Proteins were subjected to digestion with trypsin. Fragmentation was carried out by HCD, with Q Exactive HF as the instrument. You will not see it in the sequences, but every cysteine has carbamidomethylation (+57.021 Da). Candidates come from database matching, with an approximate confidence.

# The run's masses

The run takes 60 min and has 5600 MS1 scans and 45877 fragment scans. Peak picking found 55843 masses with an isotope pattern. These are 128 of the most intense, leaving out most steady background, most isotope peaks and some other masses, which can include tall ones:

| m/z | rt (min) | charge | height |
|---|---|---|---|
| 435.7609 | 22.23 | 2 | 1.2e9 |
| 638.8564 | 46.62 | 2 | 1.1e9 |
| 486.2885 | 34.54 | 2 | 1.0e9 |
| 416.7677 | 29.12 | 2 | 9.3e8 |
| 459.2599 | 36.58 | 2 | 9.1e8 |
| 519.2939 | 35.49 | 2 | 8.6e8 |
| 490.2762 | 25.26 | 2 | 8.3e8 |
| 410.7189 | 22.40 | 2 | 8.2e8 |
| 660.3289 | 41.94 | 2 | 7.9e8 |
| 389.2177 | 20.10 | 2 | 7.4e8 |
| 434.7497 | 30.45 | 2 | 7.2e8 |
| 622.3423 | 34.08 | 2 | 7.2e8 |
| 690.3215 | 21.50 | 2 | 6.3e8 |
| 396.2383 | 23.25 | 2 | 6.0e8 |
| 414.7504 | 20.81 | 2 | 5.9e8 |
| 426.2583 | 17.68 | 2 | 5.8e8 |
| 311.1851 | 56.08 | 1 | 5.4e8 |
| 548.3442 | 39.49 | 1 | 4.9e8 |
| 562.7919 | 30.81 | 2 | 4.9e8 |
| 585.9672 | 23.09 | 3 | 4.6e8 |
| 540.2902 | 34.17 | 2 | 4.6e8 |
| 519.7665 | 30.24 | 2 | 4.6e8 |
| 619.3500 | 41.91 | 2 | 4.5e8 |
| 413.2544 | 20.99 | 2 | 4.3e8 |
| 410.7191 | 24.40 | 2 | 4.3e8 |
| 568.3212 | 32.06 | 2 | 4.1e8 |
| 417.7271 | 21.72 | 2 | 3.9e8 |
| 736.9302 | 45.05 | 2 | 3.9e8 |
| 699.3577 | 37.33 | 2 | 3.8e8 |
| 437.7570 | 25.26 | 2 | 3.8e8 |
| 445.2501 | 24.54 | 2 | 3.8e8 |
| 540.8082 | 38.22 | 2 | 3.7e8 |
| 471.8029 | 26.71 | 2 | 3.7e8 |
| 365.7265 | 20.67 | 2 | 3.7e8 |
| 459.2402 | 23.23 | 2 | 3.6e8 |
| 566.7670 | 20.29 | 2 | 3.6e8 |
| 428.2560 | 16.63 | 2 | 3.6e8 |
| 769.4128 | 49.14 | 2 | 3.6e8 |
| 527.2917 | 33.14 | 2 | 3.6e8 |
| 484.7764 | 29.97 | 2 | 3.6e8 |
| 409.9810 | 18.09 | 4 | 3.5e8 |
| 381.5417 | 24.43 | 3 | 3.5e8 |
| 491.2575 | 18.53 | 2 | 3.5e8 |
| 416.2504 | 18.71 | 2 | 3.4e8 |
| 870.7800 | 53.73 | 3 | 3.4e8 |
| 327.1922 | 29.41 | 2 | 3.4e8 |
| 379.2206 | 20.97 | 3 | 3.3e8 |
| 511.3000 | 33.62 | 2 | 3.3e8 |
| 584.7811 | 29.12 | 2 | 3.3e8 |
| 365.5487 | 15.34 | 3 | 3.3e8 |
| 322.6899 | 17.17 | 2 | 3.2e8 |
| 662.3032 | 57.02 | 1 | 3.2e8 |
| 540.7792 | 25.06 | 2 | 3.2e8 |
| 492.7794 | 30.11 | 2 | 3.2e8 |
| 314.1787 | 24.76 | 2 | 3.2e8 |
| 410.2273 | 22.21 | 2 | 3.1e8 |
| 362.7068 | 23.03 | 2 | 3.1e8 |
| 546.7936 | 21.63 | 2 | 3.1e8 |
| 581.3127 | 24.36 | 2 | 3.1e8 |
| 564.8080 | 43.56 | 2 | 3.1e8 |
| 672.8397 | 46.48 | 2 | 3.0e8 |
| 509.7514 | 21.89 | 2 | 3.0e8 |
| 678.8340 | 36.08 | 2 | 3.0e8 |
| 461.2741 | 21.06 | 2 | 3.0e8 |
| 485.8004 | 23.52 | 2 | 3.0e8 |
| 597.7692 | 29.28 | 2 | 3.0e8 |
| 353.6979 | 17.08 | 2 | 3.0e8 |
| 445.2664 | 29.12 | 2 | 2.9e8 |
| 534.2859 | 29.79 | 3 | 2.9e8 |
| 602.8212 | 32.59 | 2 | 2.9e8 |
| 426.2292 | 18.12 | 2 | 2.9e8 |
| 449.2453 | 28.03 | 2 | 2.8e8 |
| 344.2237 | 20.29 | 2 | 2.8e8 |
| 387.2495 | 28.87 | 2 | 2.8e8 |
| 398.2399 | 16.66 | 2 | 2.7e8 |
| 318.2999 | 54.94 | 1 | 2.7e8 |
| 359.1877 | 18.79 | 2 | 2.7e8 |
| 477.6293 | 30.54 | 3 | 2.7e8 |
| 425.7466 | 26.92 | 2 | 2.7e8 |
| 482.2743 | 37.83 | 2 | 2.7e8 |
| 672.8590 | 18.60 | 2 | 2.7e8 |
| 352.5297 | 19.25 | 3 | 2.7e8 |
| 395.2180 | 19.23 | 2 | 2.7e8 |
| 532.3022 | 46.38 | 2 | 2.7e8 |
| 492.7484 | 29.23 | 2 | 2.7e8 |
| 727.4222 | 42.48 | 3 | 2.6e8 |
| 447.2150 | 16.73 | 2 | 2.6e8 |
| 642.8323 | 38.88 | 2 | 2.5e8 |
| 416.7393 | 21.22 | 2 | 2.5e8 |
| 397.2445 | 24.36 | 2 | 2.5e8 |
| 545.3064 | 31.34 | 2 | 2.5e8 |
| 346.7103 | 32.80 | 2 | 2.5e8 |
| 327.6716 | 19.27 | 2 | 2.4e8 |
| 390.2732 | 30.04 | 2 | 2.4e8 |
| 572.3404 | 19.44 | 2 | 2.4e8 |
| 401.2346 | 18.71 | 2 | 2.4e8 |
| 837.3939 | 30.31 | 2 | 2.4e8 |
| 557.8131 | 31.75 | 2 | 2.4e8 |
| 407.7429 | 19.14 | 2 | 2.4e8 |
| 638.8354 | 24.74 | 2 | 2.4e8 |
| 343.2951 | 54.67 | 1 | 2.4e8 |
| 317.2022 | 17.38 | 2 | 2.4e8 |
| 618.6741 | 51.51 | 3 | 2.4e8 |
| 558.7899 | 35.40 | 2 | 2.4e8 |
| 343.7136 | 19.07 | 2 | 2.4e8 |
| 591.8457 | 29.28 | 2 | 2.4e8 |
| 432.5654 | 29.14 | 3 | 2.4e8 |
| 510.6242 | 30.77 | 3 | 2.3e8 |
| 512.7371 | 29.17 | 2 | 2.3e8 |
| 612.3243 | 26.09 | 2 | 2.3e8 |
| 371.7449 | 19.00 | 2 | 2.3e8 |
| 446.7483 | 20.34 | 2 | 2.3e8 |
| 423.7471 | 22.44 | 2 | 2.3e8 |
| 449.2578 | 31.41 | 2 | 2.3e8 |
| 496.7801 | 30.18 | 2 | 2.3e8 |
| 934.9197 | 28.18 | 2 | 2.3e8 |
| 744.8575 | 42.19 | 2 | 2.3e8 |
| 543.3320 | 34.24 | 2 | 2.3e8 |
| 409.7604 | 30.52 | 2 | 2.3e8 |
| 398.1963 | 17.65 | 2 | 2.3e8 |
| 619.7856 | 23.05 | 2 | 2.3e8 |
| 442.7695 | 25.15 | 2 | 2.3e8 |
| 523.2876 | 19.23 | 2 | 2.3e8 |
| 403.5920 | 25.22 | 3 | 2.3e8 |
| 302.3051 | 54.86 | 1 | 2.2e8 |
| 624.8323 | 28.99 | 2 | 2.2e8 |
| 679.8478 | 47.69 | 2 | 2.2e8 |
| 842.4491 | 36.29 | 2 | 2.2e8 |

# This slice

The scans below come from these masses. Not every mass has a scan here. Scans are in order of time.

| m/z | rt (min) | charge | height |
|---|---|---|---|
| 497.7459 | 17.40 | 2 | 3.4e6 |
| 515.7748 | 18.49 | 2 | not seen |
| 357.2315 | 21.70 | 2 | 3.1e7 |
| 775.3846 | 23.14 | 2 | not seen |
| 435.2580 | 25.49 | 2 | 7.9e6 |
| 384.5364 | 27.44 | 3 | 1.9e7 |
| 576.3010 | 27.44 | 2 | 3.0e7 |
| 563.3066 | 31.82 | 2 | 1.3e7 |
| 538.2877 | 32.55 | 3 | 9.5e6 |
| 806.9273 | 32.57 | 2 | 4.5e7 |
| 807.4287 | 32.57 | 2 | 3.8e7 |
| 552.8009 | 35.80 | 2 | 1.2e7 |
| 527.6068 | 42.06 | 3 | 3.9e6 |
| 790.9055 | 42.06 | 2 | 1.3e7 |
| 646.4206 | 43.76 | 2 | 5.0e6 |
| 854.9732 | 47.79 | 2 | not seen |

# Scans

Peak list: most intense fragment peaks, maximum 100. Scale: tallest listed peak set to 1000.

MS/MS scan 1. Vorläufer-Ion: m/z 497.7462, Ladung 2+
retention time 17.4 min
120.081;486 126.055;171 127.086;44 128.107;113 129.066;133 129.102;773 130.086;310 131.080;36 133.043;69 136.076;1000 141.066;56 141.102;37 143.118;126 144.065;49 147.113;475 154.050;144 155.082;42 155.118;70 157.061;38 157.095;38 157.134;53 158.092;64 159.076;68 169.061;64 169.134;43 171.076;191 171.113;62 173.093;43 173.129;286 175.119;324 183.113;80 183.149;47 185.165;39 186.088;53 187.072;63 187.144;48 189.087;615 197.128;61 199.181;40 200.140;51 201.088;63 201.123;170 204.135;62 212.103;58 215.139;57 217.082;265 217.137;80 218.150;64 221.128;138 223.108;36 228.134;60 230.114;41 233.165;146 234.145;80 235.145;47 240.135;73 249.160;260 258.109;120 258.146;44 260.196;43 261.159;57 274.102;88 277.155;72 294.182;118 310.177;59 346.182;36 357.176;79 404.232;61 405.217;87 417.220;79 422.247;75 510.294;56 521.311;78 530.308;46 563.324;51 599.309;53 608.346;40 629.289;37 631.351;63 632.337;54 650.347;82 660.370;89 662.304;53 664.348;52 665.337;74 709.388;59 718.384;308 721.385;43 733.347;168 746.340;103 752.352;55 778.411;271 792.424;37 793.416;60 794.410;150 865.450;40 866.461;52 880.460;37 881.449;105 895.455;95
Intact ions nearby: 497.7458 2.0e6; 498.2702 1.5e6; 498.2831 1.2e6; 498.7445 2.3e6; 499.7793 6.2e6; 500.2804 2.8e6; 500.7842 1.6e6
Top hit: SEGAEVQFK
Assignment confidence: very high
Fragment ions:
129.102 y1-H2O
189.087 a2
120.081 imm. F
147.113 y1
130.086 y1-NH3
778.411 y7
217.082 b2
258.109 int. EGA
294.182 y2
274.102 b3
405.217 y3-NH3
650.347 y5
357.176 int. EVQ
521.311 y4
422.247 y3
277.155 y2-NH3
404.232 y3-H2O
261.159 y4(2+)
632.337 y5-H2O
721.385 y6

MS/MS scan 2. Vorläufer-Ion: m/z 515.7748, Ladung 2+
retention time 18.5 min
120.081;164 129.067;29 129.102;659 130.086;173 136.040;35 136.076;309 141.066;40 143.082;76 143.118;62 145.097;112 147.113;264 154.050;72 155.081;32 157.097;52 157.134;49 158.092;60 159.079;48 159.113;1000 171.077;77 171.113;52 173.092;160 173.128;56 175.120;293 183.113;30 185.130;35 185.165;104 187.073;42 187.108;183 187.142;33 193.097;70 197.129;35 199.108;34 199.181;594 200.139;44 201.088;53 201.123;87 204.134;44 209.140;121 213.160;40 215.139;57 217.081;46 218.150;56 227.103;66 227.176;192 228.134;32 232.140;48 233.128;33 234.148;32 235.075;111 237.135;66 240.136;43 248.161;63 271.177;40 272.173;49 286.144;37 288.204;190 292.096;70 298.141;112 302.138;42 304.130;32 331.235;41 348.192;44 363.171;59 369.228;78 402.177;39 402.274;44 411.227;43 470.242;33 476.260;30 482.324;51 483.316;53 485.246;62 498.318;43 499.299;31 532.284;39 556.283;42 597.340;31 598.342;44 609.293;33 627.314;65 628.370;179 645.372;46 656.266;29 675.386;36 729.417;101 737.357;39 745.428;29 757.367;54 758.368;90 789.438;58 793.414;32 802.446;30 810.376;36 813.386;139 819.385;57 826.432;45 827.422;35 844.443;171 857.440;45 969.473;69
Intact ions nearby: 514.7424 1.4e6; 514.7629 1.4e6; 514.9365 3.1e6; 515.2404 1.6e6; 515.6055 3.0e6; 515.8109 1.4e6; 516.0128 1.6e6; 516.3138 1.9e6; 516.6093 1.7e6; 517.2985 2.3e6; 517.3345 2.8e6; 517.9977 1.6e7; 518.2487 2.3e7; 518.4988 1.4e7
Top hit: SVDTPEALAK
Assignment confidence: very high
Fragment ions:
159.113 a2
129.102 y1-H2O
147.113 y1
187.108 b2
628.370 y6
130.086 y1-NH3
844.443 y8
298.141 int. PEA
729.417 y7
201.123 y2-NH3
218.150 y2
826.432 y8-H2O
402.274 y4
200.139 y2-H2O
411.227 int. PEAL
302.138 b3
331.235 y3
827.422 y8-NH3

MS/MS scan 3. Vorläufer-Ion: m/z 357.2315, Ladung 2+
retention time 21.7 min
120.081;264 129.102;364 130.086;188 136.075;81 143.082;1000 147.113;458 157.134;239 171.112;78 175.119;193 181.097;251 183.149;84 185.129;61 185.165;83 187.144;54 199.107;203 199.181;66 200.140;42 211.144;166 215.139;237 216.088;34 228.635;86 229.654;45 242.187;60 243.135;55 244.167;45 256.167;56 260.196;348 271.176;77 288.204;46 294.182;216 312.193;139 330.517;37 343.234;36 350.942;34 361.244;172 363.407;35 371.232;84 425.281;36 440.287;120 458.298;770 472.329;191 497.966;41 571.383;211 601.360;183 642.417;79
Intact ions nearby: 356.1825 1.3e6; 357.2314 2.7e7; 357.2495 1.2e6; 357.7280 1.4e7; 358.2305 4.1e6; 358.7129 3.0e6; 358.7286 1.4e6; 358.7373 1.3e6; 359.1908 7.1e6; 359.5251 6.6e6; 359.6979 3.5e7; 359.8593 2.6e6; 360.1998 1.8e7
Top hit: AALPTLK
Assignment confidence: very high
Fragment ions:
143.082 b2
458.298 y4
147.113 y1
129.102 y1-H2O
260.196 y2
181.097 int. PT-H2O
157.134 int. AL-CO
215.139 int. TL
294.182 int. LPT-H2O
571.383 y5
199.107 int. PT
130.086 y1-NH3
361.244 y3
211.144 int. LP
312.193 int. LPT
440.287 y4-H2O
183.149 int. LP-CO
642.417 y6
171.112 int. PT-CO
185.129 int. AL
242.187 y2-H2O
256.167 b3
187.144 int. TL-CO
229.654 y4(2+)
343.234 y3-H2O

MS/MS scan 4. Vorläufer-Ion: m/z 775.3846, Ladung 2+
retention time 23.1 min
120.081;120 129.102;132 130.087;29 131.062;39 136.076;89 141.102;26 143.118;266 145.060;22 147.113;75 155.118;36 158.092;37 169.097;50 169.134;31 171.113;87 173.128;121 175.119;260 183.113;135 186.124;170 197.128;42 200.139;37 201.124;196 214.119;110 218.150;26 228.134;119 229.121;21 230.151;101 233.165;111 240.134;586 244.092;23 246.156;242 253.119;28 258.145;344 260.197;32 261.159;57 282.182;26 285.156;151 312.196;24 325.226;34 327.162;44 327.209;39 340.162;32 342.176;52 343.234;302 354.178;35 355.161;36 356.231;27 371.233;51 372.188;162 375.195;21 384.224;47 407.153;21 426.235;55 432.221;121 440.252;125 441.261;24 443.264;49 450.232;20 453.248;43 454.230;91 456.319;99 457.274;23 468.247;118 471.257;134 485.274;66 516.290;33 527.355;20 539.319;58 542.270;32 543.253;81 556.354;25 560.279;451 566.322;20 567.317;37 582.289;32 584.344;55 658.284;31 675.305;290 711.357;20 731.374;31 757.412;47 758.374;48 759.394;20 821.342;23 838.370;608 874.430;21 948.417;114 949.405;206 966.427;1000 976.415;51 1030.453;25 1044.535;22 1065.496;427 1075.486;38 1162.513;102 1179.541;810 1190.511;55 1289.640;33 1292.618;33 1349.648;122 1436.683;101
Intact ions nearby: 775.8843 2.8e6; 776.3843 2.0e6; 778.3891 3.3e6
Top hit: ISGINVQYDQGEAR
Assignment confidence: very high
Fragment ions:
966.427 y8
1179.541 y10
838.370 y7
240.134 b3-H2O
560.279 y5
1065.496 y9
258.145 b3
343.234 a4
675.305 y6
143.118 int. GI-CO
175.119 y1
246.156 y2
949.405 y8-NH3
201.124 b2
186.124 int. NV-CO
372.188 int. SGIN
285.156 int. GIN
183.113 b2-H2O
1349.648 y12
432.221 y4
173.128 a2
228.134 int. IN
468.247 b5-NH3
948.417 y8-H2O
214.119 int. NV
1162.513 y10-NH3
1436.683 y13
230.151 a3
136.076 imm. Y
171.113 int. GI
543.253 y5-NH3
485.274 b5
584.344 b6
342.176 int. NVQ
371.233 b4
384.224 int. GINV
158.092 y1-NH3
567.317 b6-NH3
200.139 int. IN-CO
1292.618 y11
542.270 y5-H2O
658.284 y6-NH3
457.274 a5
244.092 int. DQ
821.342 y7-NH3
145.060 int. SG
407.153 int. QYD
375.195 y3

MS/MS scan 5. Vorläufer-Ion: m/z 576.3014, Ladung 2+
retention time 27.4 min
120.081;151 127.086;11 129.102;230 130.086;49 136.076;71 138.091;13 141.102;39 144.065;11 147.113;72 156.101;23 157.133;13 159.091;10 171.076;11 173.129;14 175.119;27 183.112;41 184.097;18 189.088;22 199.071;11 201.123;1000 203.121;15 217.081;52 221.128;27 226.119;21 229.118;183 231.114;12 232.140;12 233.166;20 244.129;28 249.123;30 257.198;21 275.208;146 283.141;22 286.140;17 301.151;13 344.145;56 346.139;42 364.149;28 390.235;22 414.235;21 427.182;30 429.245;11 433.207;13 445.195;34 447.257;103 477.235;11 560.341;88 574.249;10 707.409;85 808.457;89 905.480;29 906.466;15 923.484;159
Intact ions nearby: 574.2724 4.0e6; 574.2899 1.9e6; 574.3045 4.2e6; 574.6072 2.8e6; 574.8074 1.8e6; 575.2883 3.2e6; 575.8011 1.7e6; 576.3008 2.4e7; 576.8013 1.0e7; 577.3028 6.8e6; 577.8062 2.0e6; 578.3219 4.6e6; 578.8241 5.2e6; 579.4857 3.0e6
Top hit: DLDTFLGDKK
Assignment confidence: very high
Fragment ions:
201.123 a2
129.102 y1-H2O
229.118 b2
923.484 y8
120.081 imm. F
275.208 y2
447.257 y4
808.457 y7
560.341 y5
707.409 y6
147.113 y1
344.145 b3
217.081 int. DT
130.086 y1-NH3
346.139 int. DTF-H2O
445.195 b4
427.182 b4-H2O
249.123 int. TF
905.480 y8-H2O
244.129 int. DK
364.149 int. DTF
221.128 int. TF-CO
390.235 y3
189.088 int. DT-CO
414.235 int. LGDK
257.198 y2-H2O
286.140 int. LGD
301.151 int. GDK
433.207 int. FLGD
231.114 int. TF-H2O
477.235 int. LDTF
429.245 y4-H2O
199.071 int. DT-H2O
574.249 b5-H2O

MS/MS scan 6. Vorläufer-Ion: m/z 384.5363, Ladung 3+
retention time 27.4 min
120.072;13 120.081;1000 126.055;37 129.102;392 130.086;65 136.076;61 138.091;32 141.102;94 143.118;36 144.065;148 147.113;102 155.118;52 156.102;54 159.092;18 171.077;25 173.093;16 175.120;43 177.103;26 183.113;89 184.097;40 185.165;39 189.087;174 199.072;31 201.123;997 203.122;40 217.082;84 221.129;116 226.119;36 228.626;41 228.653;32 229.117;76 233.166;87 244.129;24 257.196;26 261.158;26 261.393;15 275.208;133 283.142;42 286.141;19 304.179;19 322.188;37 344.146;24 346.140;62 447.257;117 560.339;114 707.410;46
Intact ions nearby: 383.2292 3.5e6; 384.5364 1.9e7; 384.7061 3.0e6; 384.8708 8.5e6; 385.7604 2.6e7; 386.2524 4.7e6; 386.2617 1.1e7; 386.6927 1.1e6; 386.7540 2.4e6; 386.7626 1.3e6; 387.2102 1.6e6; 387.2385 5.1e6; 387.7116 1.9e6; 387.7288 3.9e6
The same neutral mass as scan 5, in a different charge state and at about the same time. Recurring here: that scan's b2, b3, y1, y2, y4, y5 and y6.
Top hit: DLDTFLGDKK
Assignment confidence: very high
Fragment ions:
120.081 imm. F
201.123 a2
129.102 y1-H2O
189.087 int. DT-CO
275.208 y2
447.257 y4
560.339 y5
147.113 y1
233.166 int. FL-CO
217.082 int. DT
229.117 b2
130.086 y1-NH3
707.410 y6
199.072 int. DT-H2O
261.158 int. FL
257.196 y2-H2O
344.146 b3
244.129 int. DK
286.141 int. LGD

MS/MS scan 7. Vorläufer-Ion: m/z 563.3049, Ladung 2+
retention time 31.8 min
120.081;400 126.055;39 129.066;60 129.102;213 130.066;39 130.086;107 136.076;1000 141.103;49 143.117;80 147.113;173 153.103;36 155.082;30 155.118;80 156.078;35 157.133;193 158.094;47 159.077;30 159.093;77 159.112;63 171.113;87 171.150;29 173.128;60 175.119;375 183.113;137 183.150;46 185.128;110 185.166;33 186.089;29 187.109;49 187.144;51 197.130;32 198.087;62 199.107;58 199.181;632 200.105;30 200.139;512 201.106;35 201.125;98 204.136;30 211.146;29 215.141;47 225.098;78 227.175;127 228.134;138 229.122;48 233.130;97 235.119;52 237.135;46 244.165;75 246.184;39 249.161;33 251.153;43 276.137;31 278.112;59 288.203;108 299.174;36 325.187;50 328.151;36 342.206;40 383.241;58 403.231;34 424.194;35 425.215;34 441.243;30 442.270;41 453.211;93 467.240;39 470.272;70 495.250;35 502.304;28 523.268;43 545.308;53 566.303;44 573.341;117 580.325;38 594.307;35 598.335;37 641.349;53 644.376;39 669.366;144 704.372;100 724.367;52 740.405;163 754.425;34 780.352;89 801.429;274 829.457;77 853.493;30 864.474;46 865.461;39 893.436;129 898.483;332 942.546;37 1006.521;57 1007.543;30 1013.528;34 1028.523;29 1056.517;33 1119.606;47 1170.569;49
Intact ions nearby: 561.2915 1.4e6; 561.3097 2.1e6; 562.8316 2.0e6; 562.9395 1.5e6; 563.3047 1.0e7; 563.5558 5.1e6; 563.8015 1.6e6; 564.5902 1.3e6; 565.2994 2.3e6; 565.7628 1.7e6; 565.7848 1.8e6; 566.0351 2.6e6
Top hit: NLPPMAVLDR
Assignment confidence: high
Fragment ions:
200.139 a2
175.119 y1
898.483 y8
801.429 y7
228.134 b2
573.341 y5
704.372 y6
325.187 b3
158.094 y1-NH3
403.231 y3
502.304 y4

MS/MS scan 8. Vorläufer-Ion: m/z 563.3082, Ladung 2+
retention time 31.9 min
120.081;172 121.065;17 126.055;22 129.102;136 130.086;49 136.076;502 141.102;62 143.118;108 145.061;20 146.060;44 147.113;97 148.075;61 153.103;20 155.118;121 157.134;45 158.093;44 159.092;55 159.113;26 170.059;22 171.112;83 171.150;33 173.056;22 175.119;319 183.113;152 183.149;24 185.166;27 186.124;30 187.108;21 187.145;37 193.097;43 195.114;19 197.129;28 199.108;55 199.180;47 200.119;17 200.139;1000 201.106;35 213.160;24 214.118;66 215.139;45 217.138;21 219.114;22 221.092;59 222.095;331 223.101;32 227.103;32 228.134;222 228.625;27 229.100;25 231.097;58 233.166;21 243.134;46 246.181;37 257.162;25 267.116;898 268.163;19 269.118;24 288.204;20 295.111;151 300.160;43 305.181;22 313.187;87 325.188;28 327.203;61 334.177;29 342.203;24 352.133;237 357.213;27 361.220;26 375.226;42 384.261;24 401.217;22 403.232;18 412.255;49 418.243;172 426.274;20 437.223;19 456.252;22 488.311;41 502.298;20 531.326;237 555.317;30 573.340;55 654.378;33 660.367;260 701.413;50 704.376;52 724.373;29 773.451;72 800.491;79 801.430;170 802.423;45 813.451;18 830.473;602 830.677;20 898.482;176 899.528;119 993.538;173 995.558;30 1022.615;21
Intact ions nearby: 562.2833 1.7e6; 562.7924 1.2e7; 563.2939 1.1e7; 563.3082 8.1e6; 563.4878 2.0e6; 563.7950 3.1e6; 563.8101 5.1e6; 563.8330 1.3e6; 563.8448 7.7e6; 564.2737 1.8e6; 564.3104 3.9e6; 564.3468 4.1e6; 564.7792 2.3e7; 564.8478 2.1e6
The same precursor as scan 7 and at about the same time. Shared peaks include scan 7's b3, y1, y3, y4, y5, y6, y7 and y8.
Top hit: NLPPMAVLDR
Assignment confidence: very high
Fragment ions:
200.139 a2
175.119 y1
228.134 b2
898.482 y8
801.430 y7
573.340 y5
704.376 y6
158.093 y1-NH3
325.188 b3
401.217 y7(2+)
502.298 y4
403.232 y3

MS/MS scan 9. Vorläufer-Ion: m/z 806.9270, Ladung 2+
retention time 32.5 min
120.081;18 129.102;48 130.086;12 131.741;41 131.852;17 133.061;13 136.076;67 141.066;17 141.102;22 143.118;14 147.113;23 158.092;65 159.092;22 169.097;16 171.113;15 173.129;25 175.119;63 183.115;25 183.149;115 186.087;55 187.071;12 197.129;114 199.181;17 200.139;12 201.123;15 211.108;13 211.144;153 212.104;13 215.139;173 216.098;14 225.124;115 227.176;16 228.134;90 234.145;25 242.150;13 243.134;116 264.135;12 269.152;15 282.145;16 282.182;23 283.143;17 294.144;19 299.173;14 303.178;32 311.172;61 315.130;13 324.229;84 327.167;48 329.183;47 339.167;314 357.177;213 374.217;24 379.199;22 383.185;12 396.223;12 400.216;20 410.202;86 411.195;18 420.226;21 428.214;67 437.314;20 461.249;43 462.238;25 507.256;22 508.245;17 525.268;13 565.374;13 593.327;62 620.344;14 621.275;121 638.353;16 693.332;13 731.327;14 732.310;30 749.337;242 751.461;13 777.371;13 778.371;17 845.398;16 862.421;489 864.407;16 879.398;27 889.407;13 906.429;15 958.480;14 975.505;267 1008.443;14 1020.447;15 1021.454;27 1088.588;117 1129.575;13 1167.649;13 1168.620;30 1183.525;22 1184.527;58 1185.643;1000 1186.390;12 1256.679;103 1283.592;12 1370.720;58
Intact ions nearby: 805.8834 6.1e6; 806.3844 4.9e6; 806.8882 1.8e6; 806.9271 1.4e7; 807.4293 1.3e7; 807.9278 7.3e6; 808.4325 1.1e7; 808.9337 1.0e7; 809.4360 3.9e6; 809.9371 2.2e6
Top hit: ELNAPLILQCSAGAR
Assignment confidence: very high
Fragment ions:
1185.643 y11
862.421 y8
339.167 b3-H2O
975.505 y9
749.337 y7
357.177 b3
215.139 a2
211.144 int. PL
621.275 y6
1088.588 y10
243.134 b2
183.149 int. PL-CO
225.124 b2-H2O
1256.679 y12
228.134 int. LN
410.202 b4-H2O
324.229 int. PLI
428.214 b4
158.092 y1-NH3
175.119 y1
593.327 y11(2+)
1370.720 y13
186.087 int. NA
329.183 a3
461.249 y5
303.178 y3
1168.620 y11-NH3
732.310 y7-NH3
374.217 y4
282.182 int. APL
141.102 int. AP-CO
507.256 b5-H2O
437.314 int. PLIL
199.181 int. LI-CO
508.245 b5-NH3
283.143 int. NAP
169.097 int. AP
845.398 y8-NH3
227.176 int. LI
638.353 b6
216.098 int. SAG
620.344 b6-H2O
958.480 y9-NH3
731.327 y7-H2O
299.173 int. LNA
565.374 int. PLILQ
242.150 int. LQ
525.268 b5
200.139 int. LN-CO
396.223 int. LNAP

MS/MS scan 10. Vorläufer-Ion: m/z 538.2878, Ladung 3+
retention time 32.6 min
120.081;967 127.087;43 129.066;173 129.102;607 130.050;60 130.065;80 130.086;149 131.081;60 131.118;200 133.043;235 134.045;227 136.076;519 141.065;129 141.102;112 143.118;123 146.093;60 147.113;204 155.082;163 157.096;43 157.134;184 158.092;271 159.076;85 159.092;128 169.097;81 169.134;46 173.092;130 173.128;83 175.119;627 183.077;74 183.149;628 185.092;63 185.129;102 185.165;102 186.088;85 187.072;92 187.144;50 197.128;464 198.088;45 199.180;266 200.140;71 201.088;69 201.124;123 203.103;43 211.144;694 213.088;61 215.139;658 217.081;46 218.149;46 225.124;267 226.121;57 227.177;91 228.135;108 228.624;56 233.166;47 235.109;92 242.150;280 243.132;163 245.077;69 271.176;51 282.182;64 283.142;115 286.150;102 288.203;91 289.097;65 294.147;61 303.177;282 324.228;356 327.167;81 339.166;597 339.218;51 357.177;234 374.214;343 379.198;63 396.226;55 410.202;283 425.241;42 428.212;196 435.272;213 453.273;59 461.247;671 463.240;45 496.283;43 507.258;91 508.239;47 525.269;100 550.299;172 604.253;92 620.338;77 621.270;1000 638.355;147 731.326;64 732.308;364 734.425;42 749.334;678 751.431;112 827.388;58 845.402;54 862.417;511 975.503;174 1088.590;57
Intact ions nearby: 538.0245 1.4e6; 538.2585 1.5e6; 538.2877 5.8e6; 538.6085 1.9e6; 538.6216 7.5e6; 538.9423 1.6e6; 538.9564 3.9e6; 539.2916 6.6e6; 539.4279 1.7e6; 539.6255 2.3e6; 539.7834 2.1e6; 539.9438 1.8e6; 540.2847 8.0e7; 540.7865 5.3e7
The same neutral mass as scan 9, in a different charge state and at about the same time. The peaks in common include that scan's y3, y4, y5, y6, y7, y8, y9 and y10.
Top hit: ELNAPLILQCSAGAR
Assignment confidence: very high
Fragment ions:
621.270 y6
211.144 int. PL
749.334 y7
461.247 y5
215.139 a2
183.149 int. PL-CO
175.119 y1
339.166 b3-H2O
862.417 y8
732.308 y7-NH3
324.228 int. PLI
374.214 y4
410.202 b4-H2O
303.177 y3
242.150 int. LQ
158.092 y1-NH3
225.124 b2-H2O
199.180 int. LI-CO
133.043 imm. C(cam)
357.177 b3
428.212 b4
975.503 y9
129.066 int. AG
243.132 b2
638.355 b6
141.065 int. SA-H2O
283.142 int. NAP
141.102 int. AP-CO
751.431 b7
228.135 int. LN
286.150 y3-NH3
525.269 b5
604.253 y6-NH3
507.258 b5-H2O
227.177 int. LI
186.088 int. NA
159.076 int. SA
169.097 int. AP
620.338 b6-H2O
200.140 int. LN-CO
289.097 int. QC
731.326 y7-H2O
282.182 int. APL
131.081 int. SA-CO
1088.590 y10
396.226 int. LNAP
845.402 y8-NH3
508.239 b5-NH3

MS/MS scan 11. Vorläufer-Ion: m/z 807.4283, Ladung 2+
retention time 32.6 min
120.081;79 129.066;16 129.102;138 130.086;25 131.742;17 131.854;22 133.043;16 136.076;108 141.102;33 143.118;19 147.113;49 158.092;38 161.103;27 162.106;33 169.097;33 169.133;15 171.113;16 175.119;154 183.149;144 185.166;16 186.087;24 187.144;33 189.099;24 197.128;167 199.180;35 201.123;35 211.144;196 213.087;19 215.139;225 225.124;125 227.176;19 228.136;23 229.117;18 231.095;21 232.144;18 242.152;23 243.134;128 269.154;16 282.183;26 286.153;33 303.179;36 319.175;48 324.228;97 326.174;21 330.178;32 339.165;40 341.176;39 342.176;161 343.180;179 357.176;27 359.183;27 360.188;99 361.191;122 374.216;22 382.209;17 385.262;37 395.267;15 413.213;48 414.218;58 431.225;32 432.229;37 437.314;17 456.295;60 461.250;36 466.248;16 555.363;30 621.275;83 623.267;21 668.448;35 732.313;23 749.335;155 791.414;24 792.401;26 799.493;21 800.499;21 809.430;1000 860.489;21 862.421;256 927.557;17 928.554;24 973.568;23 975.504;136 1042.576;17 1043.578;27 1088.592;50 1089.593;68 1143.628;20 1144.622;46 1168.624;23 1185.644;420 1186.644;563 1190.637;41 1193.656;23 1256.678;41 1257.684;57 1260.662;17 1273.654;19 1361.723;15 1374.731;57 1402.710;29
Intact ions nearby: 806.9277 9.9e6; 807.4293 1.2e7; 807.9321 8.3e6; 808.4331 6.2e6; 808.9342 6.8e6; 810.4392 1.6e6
Top hit: ELNAPLILQCSAGAR isolated at M+1
Assignment confidence: very high
Fragment ions:
1186.644 y11+i
1185.644 y11
862.421 y8
215.139 a2
749.335 y7
175.119 y1
975.504 y9
243.134 b2
225.124 b2-H2O
324.228 int. PLI
621.275 y6
1089.593 y10+i
1257.684 y12+i
1088.592 y10
1256.678 y12
339.165 b3-H2O
158.092 y1-NH3
461.250 y5
303.179 y3
286.153 y3-NH3
357.176 b3
282.183 int. APL
1168.624 y11-NH3
732.313 y7-NH3
374.216 y4
437.314 int. PLIL
133.043 imm. C(cam)
395.267 int. APLI

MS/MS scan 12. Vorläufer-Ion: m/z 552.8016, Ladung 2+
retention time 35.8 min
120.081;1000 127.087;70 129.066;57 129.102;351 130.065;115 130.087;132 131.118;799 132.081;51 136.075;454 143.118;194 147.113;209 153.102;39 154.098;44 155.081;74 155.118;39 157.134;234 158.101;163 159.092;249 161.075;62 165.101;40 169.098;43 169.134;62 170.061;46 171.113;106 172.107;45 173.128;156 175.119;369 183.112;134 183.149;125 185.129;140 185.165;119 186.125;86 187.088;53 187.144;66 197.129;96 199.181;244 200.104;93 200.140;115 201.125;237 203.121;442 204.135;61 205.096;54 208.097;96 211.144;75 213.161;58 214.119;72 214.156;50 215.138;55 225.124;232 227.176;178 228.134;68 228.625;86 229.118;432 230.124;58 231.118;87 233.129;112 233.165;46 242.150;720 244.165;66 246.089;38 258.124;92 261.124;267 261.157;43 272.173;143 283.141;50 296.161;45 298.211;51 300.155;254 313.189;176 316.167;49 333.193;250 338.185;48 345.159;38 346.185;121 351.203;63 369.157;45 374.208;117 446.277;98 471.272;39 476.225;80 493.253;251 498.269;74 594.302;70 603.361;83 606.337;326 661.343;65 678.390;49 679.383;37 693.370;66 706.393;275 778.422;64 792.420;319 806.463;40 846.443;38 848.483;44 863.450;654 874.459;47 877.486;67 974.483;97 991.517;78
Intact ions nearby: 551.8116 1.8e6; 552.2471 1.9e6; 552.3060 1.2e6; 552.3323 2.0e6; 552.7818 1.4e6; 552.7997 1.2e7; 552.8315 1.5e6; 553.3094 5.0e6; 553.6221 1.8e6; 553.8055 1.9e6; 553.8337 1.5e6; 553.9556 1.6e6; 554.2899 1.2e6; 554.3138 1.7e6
Top hit: LQAWLFGNR
Assignment confidence: very high
Fragment ions:
120.081 imm. F
242.150 b2
863.450 y7
175.119 y1
606.337 y5
792.420 y6
493.253 y4
159.092 imm. W
225.124 b2-NH3
313.189 b3
346.185 y3
974.483 y8-NH3
476.225 y4-NH3
991.517 y8
214.156 a2
296.161 b3-NH3

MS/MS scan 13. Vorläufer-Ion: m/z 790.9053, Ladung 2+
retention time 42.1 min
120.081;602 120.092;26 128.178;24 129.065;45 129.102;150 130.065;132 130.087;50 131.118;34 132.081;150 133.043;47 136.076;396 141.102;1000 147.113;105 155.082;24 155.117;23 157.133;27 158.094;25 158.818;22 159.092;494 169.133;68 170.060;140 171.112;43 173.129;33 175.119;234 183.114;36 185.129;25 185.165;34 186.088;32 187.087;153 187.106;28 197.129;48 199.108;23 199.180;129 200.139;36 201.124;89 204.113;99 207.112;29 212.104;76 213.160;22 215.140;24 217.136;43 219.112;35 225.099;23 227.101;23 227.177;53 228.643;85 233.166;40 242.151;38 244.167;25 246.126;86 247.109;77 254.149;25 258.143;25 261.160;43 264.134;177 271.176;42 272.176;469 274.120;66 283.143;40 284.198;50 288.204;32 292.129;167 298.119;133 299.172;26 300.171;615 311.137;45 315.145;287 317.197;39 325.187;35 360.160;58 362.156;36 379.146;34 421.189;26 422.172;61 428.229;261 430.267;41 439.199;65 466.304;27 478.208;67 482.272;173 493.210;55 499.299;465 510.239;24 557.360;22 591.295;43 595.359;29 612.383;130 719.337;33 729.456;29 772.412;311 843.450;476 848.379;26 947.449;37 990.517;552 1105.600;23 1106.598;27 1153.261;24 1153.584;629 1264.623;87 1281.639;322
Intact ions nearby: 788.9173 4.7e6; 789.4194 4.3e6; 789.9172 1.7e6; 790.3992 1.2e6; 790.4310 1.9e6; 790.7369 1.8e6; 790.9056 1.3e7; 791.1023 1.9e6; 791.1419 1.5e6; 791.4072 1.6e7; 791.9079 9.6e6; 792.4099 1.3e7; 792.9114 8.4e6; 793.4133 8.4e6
Top hit: IWQYFACLPNIR
Assignment confidence: very high
Fragment ions:
1153.584 y9
300.171 b2
120.081 imm. F
990.517 y8
159.092 imm. W
843.450 y7
272.176 a2
499.299 y4
136.076 imm. Y
1281.639 y10
772.412 y6
315.145 int. WQ
428.229 b3
175.119 y1
264.134 int. QY-CO
482.272 y4-NH3
292.129 int. QY
612.383 y5
1264.623 y10-NH3
246.126 int. CL-CO
212.104 int. PN
478.208 int. WQY
274.120 int. CL
439.199 int. QYF
133.043 imm. C(cam)
311.137 int. YF
591.295 b4
271.176 y2-NH3
283.143 int. YF-CO
325.187 int. LPN
219.112 int. FA
379.146 int. FAC
288.204 y2
595.359 y5-NH3
158.094 y1-NH3
510.239 int. QYFA

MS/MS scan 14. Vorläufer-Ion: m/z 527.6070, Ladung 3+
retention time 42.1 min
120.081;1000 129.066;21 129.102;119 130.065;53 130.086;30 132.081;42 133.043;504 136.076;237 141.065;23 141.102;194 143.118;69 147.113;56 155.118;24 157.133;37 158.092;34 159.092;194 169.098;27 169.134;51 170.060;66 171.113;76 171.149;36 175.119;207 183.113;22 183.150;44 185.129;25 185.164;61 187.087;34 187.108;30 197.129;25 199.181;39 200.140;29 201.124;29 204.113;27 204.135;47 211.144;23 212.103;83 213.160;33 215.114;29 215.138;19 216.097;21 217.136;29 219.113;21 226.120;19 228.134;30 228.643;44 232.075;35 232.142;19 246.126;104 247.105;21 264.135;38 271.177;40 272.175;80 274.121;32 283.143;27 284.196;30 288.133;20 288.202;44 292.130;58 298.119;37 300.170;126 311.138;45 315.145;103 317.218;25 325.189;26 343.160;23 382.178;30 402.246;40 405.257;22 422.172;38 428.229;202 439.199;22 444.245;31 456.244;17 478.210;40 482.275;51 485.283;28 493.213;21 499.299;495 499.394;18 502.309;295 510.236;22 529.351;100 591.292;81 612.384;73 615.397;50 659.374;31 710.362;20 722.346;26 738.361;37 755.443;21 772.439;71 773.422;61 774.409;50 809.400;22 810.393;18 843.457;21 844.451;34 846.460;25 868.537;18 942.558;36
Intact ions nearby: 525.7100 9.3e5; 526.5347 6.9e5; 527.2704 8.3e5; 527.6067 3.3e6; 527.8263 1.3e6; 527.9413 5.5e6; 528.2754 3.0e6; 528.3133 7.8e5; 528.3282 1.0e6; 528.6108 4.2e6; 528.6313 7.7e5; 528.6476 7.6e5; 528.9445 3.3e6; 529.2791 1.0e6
Same neutral mass as scan 13, at another charge and at about the same time. Recurring here: scan 13's b2, b3, b4, y1, y2, y4, y5 and y7.
Top hit: IWQYFACLPNIR
Assignment confidence: very high
Fragment ions:
120.081 imm. F
133.043 imm. C(cam)
499.299 y4
136.076 imm. Y
175.119 y1
428.229 b3
159.092 imm. W
300.170 b2
246.126 int. CL-CO
315.145 int. WQ
212.103 int. PN
591.292 b4
272.175 a2
612.384 y5
292.130 int. QY
482.275 y4-NH3
311.138 int. YF
183.150 int. LP-CO
288.202 y2
402.246 y3
271.177 y2-NH3
478.210 int. WQY
264.135 int. QY-CO
738.361 b5
232.075 int. AC
158.092 y1-NH3
274.121 int. CL
228.134 int. NI
382.178 int. YFA
200.140 int. NI-CO
283.143 int. YF-CO
325.189 int. LPN
211.144 int. LP
510.236 int. QYFA
439.199 int. QYF
809.400 b6
219.113 int. FA
843.457 y7
710.362 a5

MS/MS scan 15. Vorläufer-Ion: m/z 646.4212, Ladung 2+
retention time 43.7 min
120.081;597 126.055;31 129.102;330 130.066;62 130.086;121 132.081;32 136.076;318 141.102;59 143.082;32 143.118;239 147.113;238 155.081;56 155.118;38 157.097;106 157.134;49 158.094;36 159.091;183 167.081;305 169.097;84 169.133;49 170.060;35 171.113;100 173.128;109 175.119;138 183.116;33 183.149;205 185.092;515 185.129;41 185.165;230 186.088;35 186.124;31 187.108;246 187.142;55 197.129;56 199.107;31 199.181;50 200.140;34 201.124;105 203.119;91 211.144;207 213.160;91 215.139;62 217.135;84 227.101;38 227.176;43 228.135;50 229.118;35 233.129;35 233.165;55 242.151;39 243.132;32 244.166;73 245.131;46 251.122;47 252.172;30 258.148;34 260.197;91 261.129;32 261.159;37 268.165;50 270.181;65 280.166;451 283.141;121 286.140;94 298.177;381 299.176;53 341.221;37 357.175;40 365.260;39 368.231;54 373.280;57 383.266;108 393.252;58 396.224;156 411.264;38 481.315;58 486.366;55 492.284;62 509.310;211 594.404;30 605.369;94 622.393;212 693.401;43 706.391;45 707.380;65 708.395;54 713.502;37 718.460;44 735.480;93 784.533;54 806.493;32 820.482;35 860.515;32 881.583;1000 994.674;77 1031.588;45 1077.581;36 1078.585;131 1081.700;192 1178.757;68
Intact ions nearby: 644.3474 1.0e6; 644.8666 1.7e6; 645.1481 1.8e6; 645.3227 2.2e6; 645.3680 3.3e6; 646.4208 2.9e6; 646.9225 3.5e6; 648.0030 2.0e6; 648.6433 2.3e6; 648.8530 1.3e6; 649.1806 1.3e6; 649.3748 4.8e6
Top hit: IPSIPANLLLLK
Assignment confidence: very high
Fragment ions:
881.583 y8
280.166 b3-H2O
298.177 b3
129.102 y1-H2O
147.113 y1
622.393 int. PANLLL
509.310 int. PANLL
211.144 b2
183.149 a2
1081.700 y10
396.224 int. IPAN
130.086 y1-NH3
283.141 int. PAN
383.266 a4
260.197 y2
994.674 y9
1178.757 y11
270.181 a3
393.252 b4-H2O
373.280 y3
486.366 y4
784.533 y7
693.401 b7
411.264 b4
341.221 int. NLL
713.502 y6
806.493 b8

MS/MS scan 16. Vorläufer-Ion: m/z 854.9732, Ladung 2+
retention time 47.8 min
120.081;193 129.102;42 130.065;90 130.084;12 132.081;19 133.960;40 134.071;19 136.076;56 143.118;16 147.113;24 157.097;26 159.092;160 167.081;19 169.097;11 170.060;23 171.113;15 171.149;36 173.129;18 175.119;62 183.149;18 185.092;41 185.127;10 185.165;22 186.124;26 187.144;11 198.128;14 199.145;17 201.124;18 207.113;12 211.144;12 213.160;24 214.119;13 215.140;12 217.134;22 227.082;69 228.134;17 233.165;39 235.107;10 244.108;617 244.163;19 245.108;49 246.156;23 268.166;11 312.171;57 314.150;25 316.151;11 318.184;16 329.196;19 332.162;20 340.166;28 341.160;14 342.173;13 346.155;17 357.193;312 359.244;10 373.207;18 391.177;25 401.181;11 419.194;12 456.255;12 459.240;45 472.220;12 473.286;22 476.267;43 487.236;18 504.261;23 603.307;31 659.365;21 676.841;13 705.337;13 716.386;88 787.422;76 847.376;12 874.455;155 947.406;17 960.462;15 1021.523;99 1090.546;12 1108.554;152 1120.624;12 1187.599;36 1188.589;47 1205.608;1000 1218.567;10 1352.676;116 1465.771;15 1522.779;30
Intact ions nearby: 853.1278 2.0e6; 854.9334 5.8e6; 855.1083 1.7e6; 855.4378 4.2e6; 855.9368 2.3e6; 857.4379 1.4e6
Top hit: unidentified

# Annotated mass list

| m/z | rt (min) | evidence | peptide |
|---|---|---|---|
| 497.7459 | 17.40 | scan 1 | SEGAEVQFK |
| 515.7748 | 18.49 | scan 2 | SVDTPEALAK |
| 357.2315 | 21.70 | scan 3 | AALPTLK |
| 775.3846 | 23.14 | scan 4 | ISGINVQYDQGEAR |
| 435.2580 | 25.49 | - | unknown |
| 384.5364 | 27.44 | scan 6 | DLDTFLGDKK |
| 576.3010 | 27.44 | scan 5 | DLDTFLGDKK |
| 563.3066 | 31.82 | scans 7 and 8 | NLPPMAVLDR |
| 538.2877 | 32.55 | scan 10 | ELNAPLILQCSAGAR |
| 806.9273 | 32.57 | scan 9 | ELNAPLILQCSAGAR |
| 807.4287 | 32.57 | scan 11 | ELNAPLILQCSAGAR isolated at M+1 |
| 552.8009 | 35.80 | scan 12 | LQAWLFGNR |
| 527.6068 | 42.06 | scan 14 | IWQYFACLPNIR |
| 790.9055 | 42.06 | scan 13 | IWQYFACLPNIR |
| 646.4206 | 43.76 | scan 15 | IPSIPANLLLLK |
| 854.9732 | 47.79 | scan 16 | unknown |